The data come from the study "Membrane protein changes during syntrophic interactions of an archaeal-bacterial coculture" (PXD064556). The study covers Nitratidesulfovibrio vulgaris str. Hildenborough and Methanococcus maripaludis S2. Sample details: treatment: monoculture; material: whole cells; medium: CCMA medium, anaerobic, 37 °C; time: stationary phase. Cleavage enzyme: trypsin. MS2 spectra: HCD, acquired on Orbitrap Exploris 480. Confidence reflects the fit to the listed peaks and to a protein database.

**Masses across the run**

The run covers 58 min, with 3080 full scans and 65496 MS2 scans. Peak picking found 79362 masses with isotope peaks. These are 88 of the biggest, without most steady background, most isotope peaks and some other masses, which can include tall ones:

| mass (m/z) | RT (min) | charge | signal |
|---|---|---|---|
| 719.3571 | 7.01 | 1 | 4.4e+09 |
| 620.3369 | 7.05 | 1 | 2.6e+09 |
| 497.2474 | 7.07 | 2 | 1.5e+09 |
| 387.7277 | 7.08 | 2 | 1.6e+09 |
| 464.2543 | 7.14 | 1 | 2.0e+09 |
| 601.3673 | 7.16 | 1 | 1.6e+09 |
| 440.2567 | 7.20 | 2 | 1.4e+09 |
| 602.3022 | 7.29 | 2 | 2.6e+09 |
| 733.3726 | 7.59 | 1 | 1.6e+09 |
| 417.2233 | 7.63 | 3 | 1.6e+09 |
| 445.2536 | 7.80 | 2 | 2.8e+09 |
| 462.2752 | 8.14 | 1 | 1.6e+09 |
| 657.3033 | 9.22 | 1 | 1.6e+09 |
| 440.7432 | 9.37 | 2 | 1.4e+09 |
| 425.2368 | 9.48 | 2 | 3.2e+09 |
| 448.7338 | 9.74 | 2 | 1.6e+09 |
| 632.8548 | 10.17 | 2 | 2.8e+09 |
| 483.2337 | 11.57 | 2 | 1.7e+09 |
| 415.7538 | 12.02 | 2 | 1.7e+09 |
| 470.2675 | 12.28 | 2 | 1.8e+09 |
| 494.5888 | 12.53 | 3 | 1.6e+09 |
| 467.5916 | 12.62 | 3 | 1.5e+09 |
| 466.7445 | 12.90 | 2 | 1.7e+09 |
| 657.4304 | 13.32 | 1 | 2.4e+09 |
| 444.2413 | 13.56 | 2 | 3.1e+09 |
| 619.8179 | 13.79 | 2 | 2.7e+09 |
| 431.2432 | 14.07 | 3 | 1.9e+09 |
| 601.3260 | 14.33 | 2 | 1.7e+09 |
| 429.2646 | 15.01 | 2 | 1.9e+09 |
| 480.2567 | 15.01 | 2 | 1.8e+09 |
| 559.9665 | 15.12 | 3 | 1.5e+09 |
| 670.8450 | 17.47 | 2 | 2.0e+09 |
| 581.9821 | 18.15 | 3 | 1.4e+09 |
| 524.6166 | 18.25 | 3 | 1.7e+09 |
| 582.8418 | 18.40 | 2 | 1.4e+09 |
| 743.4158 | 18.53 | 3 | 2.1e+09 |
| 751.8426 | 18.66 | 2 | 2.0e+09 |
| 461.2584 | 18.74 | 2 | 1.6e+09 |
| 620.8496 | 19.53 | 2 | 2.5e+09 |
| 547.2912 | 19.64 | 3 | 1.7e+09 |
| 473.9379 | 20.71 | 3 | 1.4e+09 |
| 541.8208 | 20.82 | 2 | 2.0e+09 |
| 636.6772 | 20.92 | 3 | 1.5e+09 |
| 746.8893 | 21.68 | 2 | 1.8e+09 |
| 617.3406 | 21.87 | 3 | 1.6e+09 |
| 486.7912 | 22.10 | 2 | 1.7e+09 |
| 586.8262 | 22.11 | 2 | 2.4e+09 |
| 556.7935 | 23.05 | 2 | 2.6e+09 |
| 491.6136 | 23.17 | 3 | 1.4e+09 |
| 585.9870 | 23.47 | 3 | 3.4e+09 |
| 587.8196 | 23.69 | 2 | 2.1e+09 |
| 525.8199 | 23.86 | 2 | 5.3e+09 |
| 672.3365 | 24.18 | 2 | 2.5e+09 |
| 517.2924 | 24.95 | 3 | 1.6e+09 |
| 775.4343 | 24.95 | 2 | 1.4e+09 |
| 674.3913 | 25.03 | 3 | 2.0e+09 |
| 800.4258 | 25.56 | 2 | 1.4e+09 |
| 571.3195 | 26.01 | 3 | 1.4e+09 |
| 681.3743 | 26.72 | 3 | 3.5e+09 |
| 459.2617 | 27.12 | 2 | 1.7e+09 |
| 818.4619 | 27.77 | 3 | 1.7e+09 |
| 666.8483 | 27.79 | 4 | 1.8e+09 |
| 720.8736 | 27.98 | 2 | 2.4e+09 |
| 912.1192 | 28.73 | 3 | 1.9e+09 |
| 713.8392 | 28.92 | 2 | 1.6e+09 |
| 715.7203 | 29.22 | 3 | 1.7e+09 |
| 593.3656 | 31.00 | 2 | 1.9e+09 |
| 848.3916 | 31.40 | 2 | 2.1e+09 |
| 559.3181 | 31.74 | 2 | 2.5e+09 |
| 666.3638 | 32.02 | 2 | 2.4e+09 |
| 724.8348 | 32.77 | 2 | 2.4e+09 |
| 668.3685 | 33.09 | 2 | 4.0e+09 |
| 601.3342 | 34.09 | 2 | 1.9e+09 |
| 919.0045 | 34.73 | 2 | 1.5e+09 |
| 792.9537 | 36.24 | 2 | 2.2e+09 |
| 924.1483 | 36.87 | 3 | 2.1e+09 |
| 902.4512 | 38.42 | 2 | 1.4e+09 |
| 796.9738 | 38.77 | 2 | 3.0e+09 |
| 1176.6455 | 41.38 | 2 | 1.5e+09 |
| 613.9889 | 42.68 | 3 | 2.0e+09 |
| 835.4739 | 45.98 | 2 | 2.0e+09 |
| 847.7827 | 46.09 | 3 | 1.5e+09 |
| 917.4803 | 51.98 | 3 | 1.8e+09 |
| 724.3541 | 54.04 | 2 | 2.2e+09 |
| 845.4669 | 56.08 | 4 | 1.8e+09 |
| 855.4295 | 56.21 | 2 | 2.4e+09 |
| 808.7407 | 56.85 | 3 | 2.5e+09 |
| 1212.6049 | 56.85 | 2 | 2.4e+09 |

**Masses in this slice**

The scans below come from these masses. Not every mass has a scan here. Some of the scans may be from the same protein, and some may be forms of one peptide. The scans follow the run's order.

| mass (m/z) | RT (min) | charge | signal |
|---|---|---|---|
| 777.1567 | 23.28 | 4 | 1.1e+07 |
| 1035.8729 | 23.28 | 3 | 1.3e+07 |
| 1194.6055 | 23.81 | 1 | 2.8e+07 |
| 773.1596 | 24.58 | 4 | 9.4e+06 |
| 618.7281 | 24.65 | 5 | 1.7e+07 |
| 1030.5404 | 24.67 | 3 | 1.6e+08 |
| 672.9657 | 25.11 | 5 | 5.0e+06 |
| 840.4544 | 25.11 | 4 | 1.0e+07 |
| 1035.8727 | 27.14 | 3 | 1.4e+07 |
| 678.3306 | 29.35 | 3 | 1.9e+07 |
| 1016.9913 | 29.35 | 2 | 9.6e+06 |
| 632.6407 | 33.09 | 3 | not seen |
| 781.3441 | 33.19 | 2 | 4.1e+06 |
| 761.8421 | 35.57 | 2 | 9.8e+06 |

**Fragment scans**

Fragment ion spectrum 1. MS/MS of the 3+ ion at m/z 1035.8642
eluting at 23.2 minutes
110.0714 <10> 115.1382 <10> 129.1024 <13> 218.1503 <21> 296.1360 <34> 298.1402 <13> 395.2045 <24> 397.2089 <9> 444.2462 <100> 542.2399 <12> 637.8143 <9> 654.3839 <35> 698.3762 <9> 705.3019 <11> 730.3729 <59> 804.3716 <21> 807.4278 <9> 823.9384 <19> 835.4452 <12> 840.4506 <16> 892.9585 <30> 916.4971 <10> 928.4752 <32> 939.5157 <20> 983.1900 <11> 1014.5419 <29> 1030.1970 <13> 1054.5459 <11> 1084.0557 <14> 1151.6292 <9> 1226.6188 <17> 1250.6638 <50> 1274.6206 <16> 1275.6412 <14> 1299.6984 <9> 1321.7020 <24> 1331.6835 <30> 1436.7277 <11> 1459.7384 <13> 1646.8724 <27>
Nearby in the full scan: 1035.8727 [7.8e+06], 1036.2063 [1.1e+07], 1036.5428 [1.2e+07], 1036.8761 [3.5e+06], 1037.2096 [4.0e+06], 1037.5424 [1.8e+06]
Assigned peaks: 110.07 (imm(H)); 129.10 (y1-H2O); 218.15 (y2); 296.14 (b3); 298.14 (int PEA); 395.20 (b4); 397.21 (int PLDA); 444.25 (y4); 542.24 (b5); 637.81 (b11++); 654.38 (y6); 705.30 (b6); 730.37 (b13++); 804.37 (b7); 823.94 (y16++); 835.45 (b15++); 840.45 (y8); 892.96 (b16++); 916.50 (y18++); 928.48 (b17++); 939.52 (y9); 1014.54 (precursor-CH4SO+++); 1030.20 (precursor-NH3+++); 1054.55 (y10); 1084.06 (b20++); 1151.63 (y22++); 1226.62 (b23++); 1250.66 (y12); 1274.62 (b11); 1321.70 (y13); 1331.68 (b25++); 1436.73 (y14); 1459.74 (b13); 1646.87 (y16)
Putative peptide: TGHVM[Oxidation]YVKDQVGKPLDAPVDVGEPIPEAK, probability 90%

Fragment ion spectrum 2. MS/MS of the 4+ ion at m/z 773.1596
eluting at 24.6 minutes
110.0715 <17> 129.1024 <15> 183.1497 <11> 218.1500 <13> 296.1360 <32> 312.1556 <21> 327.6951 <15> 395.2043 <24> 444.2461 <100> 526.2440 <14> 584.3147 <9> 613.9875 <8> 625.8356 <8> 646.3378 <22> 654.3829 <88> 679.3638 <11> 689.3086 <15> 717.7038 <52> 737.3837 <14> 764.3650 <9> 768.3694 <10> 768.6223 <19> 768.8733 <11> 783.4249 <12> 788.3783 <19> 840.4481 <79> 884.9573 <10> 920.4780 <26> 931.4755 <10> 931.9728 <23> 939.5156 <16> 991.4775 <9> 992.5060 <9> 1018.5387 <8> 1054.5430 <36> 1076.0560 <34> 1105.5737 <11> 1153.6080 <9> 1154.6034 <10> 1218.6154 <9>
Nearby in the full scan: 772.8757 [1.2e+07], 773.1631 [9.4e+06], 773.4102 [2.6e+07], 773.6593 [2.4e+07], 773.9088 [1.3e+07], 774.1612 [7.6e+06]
Relative to scan 1, the neutral mass is about 15.96 Da lighter. Recurring here: that scan's b3, b4, y2, y4, y6, y8, y9 and y10. Shifted by that mass, divided by the ion's charge: scan 1's b16++ to 884.96, b17++ to 920.48, b20++ to 1076.06, b23++ to 1218.62.
Assigned peaks: 110.07 (imm(H)); 129.10 (y1-H2O); 218.15 (y2); 296.14 (b3); 312.16 (int PVD); 327.70 (y6++); 395.20 (b4); 444.25 (y4); 526.24 (b5); 613.99 (b17+++); 625.84 (y12++); 646.34 (b18+++); 654.38 (y6); 679.36 (b19+++); 689.31 (b6); 717.70 (b20+++); 783.42 (y7); 788.38 (b7); 840.45 (y8); 884.96 (b16++); 920.48 (b17++); 939.52 (y9); 1018.54 (b19++); 1054.54 (y10); 1076.06 (b20++); 1153.61 (y11); 1154.60 (y11 iso1); 1218.62 (b23++)
Putative peptide: TGHVMYVKDQVGKPLDAPVDVGEPIPEAK, probability 99%

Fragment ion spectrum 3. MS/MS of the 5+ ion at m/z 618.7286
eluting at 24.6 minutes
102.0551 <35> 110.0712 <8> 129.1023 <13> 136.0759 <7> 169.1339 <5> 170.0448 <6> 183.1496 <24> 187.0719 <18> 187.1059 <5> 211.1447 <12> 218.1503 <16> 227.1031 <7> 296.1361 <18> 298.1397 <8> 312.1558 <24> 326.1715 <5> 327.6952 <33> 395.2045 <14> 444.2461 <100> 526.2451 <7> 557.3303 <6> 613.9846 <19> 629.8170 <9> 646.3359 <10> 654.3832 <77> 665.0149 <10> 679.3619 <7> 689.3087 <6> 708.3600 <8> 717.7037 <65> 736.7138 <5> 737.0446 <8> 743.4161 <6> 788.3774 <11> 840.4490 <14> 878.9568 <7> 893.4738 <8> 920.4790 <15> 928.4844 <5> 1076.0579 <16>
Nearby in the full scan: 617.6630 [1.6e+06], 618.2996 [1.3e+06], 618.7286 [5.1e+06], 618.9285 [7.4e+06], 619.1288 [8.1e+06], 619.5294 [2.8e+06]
The same neutral mass as scan 2, in a different charge state and at about the same time. Shared peaks include scan 2's b19+++, b20++, b20+++, y2, y4, y6, y6++ and y8.
Assigned peaks: 102.06 (imm(E)); 110.07 (imm(H)); 129.10 (y1-H2O); 136.08 (imm(Y)); 183.15 (int PL-CO); 187.07 (int DA); 211.14 (int PL); 218.15 (y2); 227.10 (int EP); 296.14 (b3); 298.14 (int PEA); 312.16 (int PVD); 326.17 (int PLD); 327.70 (y6++); 395.20 (b4); 444.25 (y4); 526.25 (b5); 557.33 (y5); 613.98 (b17+++); 629.82 (b11++); 646.34 (b18+++); 654.38 (y6); 679.36 (b19+++); 689.31 (b6); 717.70 (b20+++); 788.38 (b7); 840.45 (y8); 920.48 (b17++); 1076.06 (b20++)
Putative peptide: TGHVMYVKDQVGKPLDAPVDVGEPIPEAK, probability 99%

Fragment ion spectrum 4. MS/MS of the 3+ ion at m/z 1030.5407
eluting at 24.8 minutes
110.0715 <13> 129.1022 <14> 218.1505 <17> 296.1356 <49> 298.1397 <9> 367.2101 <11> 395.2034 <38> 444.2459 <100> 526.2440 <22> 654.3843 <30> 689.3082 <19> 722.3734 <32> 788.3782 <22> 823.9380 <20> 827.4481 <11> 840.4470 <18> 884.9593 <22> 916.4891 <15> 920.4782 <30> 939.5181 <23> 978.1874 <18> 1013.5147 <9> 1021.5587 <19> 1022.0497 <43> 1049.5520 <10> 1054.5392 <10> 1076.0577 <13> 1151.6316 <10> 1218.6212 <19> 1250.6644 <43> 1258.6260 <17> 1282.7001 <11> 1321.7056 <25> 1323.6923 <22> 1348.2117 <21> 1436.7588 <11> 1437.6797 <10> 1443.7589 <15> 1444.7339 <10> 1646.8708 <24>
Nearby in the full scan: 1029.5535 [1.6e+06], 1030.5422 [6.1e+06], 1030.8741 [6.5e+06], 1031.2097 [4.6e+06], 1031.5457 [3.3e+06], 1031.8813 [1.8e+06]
Same neutral mass as scan 3, in a different charge state and at about the same time. Recurring here: that scan's b6, b7, b17++, b20++, y2, y4, y6 and y8.
Assigned peaks: 110.07 (imm(H)); 129.10 (y1-H2O); 218.15 (y2); 296.14 (b3); 298.14 (int PEA); 367.21 (a4); 395.20 (b4); 444.25 (y4); 526.24 (b5); 654.38 (y6); 689.31 (b6); 722.37 (b13++); 788.38 (b7); 823.94 (y16++); 827.45 (b15++); 840.45 (y8); 884.96 (b16++); 916.49 (b8); 920.48 (b17++); 939.52 (y9); 1021.56 (y20-NH3++); 1054.54 (y10); 1076.06 (b20++); 1151.63 (y22++); 1218.62 (b23++); 1250.66 (y12); 1258.63 (b11); 1282.70 (y24++); 1321.71 (y13); 1323.69 (b25++); 1348.21 (y25++); 1436.76 (b27++); 1443.76 (b13); 1646.87 (y16)
Putative peptide: TGHVMYVKDQVGKPLDAPVDVGEPIPEAK, probability 99%

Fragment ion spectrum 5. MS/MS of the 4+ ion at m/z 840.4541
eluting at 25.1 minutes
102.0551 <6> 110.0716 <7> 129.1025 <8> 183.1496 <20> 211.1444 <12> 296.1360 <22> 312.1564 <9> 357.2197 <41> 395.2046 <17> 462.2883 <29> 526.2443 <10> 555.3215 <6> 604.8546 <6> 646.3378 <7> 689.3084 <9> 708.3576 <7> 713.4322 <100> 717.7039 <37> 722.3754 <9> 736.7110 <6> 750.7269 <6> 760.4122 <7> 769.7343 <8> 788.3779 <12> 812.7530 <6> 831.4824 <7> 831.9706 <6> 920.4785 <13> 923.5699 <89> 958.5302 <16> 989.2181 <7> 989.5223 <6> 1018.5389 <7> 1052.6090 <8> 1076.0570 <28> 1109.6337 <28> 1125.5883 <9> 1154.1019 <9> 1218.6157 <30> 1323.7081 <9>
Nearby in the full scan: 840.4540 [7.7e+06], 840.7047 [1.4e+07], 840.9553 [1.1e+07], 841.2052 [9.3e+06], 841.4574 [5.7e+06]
Against scan 2, this peptide measures about 269.18 Da heavier. The peaks in common include that scan's b6, b7, b17++, b18+++, b19++, b20++, b20+++ and b23++. Shifted by that mass, divided by the ion's charge: that scan's y4 to 713.43 (y6 here), y6 to 923.57 (y8 here), y6++ to 462.29 (y8++ here), y7 to 1052.61 (y9 here), y8 to 1109.63 (y10 here).
Assigned peaks: 102.06 (imm(E)); 110.07 (imm(H)); 183.15 (int PL-CO); 211.14 (int PL); 296.14 (b3); 312.16 (int PVD); 357.22 (y6++); 395.20 (b4); 462.29 (y8++); 526.24 (b5); 555.32 (y10++); 604.85 (y11++); 646.34 (b18+++); 689.31 (b6); 713.43 (y6); 717.70 (b20+++); 722.38 (b13++); 750.73 (b21+++); 769.73 (b22+++); 788.38 (b7); 812.75 (b23+++); 920.48 (b17++); 923.57 (y8); 958.53 (y18++); 1018.54 (b19++); 1052.61 (y9); 1076.06 (b20++); 1109.63 (y10); 1125.59 (b21++); 1154.10 (b22++); 1218.62 (b23++)
Putative peptide: TGHVMYVKDQVGKPLDAPVDVGEPIPEAKLR, probability 90%

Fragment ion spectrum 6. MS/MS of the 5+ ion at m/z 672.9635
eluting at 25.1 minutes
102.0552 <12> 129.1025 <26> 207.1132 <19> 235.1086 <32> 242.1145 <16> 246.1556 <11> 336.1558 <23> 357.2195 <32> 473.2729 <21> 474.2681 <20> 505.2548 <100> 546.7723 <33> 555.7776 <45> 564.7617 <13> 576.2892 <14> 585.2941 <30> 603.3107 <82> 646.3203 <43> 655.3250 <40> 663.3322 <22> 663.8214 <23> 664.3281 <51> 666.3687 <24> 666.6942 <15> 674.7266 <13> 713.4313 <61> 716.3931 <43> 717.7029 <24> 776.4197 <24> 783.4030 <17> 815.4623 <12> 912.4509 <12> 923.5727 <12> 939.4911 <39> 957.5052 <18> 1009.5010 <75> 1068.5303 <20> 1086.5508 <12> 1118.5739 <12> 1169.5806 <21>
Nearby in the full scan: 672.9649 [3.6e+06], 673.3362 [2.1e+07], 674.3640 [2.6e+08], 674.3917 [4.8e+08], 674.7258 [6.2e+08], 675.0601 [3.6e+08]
Assigned peaks: none made
Putative peptide: unidentified

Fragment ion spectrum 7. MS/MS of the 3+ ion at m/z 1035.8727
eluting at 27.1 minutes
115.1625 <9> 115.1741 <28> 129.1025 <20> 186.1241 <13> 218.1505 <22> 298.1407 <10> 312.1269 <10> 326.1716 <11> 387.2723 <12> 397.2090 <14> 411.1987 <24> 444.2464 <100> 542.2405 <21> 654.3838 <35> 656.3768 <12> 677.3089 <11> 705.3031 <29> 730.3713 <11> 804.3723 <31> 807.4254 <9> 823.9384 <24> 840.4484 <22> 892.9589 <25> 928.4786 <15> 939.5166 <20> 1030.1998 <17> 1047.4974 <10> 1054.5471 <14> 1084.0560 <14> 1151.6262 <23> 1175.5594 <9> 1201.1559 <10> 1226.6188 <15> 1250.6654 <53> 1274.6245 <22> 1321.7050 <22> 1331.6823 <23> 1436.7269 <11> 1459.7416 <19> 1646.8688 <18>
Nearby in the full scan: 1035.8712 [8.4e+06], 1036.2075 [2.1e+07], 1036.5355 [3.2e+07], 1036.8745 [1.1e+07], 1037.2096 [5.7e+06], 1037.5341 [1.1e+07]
Same precursor as scan 1, but 4 min later. Recurring here: scan 1's y9, y10, y12, y13, y14, y16, y16++ and y22++.
Assigned peaks: 129.10 (y1-H2O); 186.12 (int GK); 218.15 (y2); 298.14 (int PEA); 326.17 (int PLD); 397.21 (int PLDA); 444.25 (y4); 542.24 (b5); 654.38 (y6); 677.31 (a6); 705.30 (b6); 730.37 (b13++); 804.37 (b7); 823.94 (y16++); 840.45 (y8); 892.96 (b16++); 928.48 (b17++); 939.52 (y9); 1030.20 (precursor-NH3+++); 1047.50 (b9); 1054.55 (y10); 1084.06 (b20++); 1151.63 (y22++); 1175.56 (b10); 1201.16 (y23++); 1226.62 (b23++); 1250.67 (y12); 1274.62 (b11); 1321.71 (y13); 1331.68 (b25++); 1436.73 (y14); 1459.74 (b13); 1646.87 (y16)
Putative peptide: TGHVM[Oxidation]YVKDQVGKPLDAPVDVGEPIPEAK, probability 75% or TGH[Oxidation]VMYVKDQVGKPLDAPVDVGEPIPEAK, probability 20%

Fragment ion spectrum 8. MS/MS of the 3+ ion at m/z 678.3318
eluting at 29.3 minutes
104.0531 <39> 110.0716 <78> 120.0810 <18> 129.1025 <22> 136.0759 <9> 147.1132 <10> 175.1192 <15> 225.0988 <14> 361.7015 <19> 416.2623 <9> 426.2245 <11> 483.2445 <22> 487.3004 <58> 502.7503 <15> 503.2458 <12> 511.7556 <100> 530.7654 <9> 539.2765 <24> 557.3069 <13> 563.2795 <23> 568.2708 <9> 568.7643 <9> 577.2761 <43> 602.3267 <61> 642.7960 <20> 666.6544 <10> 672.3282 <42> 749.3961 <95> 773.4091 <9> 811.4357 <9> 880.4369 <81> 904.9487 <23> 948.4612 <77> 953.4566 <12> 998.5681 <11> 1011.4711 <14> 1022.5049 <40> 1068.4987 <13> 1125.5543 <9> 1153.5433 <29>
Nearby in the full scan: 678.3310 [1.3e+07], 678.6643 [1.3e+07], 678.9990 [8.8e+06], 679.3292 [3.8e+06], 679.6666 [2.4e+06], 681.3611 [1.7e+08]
Assigned peaks: 104.05 (imm(M)); 110.07 (imm(H)); 120.08 (imm(F)); 175.12 (y1); 225.10 (b2); 361.70 (b6++); 416.26 (y3); 426.22 (b7++); 483.24 (b8++); 487.30 (y4); 502.75 (b9-H2O++); 503.25 (b9-NH3++); 511.76 (b9++); 568.27 (b10-H2O++); 568.76 (b10-NH3++); 577.28 (b10++); 602.33 (y5); 642.80 (b11++); 672.33 (precursor-H2O+++); 749.40 (y6); 880.44 (y7); 904.95 (y15++); 948.46 (y16++); 1011.47 (y8); 1022.50 (b9); 1068.50 (y9); 1125.55 (a10); 1153.54 (b10)
Putative peptide: HSLRLDENGMMFDALQR, probability 99%

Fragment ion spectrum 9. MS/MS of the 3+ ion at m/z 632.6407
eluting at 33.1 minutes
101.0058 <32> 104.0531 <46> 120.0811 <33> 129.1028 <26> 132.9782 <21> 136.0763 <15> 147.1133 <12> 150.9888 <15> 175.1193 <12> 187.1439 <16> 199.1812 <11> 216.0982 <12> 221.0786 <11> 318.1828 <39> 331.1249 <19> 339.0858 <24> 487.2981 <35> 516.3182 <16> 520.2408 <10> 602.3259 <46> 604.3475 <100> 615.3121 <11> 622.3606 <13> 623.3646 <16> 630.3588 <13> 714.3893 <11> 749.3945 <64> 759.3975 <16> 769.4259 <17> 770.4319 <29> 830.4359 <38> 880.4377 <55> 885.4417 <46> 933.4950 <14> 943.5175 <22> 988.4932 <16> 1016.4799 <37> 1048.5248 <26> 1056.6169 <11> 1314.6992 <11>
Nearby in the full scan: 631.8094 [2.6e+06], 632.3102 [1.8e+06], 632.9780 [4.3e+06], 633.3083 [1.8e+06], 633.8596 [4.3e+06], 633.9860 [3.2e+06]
Against scan 8, this peptide measures about 137.07 Da lighter. The peaks in common include scan 8's y1, y4, y5, y6 and y7. Shifted by that mass: that scan's b9 to 885.44 (b8 here), b10 to 1016.48 (b9 here).
Assigned peaks: 104.05 (imm(M)); 120.08 (imm(F)); 175.12 (y1); 487.30 (y4); 602.33 (y5); 749.39 (y6); 880.44 (y7); 885.44 (b8); 988.49 (a9); 1016.48 (b9)
Putative peptide: SLRLDENGMMFDALQR, probability 90%

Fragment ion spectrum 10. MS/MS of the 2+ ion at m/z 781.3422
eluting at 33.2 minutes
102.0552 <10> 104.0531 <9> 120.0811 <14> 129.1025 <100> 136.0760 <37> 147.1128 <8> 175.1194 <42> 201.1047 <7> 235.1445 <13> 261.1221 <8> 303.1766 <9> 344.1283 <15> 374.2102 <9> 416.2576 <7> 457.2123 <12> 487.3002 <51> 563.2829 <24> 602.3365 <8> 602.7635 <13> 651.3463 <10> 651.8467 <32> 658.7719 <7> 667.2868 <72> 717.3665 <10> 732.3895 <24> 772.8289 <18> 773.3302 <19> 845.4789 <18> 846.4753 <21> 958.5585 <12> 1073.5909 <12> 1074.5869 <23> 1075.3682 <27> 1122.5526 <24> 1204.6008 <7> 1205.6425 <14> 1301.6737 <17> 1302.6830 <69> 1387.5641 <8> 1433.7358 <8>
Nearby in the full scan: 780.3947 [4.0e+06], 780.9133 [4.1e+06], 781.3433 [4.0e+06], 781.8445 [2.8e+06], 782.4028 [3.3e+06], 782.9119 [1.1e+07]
Assigned peaks: none made
Putative peptide: none found

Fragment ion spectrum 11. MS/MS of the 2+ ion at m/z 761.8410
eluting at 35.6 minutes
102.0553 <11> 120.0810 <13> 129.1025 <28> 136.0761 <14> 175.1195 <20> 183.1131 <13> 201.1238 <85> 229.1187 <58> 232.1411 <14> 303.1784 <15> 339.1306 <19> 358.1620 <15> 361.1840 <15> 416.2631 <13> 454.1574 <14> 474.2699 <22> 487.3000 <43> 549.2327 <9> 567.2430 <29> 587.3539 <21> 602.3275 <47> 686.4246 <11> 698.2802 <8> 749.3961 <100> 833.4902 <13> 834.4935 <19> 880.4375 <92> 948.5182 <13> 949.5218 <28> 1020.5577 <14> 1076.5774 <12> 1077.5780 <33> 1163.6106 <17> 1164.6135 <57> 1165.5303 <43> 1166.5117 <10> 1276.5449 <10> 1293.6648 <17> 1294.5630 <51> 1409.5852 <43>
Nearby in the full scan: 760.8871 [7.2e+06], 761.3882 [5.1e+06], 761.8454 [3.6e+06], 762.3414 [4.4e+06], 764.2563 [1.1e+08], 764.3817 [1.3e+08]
Compared with scan 9, the neutral mass is about 373.23 Da lighter. Shared peaks include scan 9's y1, y4, y5, y6 and y7.
Assigned peaks: 102.06 (imm(E)); 120.08 (imm(F)); 175.12 (y1); 201.12 (a2); 229.12 (b2); 303.18 (y2); 358.16 (b3); 416.26 (y3); 487.30 (y4); 602.33 (y5); 749.40 (y6); 880.44 (y7); 1276.54 (y11-H2O); 1294.56 (y11); 1409.59 (y12)
Putative peptide: LDEN[Ammonia-loss]GMMFDALQR, probability 70% or something else, probability 30%

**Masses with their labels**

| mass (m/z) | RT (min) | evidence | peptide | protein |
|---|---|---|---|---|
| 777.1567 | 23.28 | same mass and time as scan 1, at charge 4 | TGHVM[Oxidation]YVKDQVGKPLDAPVDVGEPIPEAK | mcrG |
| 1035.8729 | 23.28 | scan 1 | TGHVM[Oxidation]YVKDQVGKPLDAPVDVGEPIPEAK | mcrG |
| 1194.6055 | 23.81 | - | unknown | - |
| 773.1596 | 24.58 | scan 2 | TGHVMYVKDQVGKPLDAPVDVGEPIPEAK | mcrG |
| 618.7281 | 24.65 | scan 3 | TGHVMYVKDQVGKPLDAPVDVGEPIPEAK | mcrG |
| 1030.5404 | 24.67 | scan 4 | TGHVMYVKDQVGKPLDAPVDVGEPIPEAK | mcrG |
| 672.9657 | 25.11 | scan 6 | unknown | - |
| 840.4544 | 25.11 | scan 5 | TGHVMYVKDQVGKPLDAPVDVGEPIPEAKLR | mcrG |
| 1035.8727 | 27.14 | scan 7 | TGHVM[Oxidation]YVKDQVGKPLDAPVDVGEPIPEAK (site uncertain) | mcrG |
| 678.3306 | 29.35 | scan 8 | HSLRLDENGMMFDALQR | mcrG |
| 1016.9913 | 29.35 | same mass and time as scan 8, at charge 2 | HSLRLDENGMMFDALQR | mcrG |
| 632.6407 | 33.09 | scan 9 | SLRLDENGMMFDALQR | mcrG |
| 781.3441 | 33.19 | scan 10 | unknown | - |
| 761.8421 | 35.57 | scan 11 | LDEN[Ammonia-loss]GMMFDALQR (uncertain) | mcrG, if the peptide is right |

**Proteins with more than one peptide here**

- Scans 1, 2, 3, 4, 5, 7, 8 and 9: 4 peptides of Methyl-coenzyme M reductase subunit gamma (mcrG, Q6LWZ6). These scans cover residues 162-178 and 185-215 of its 260 residues. Scan 11 may belong here too.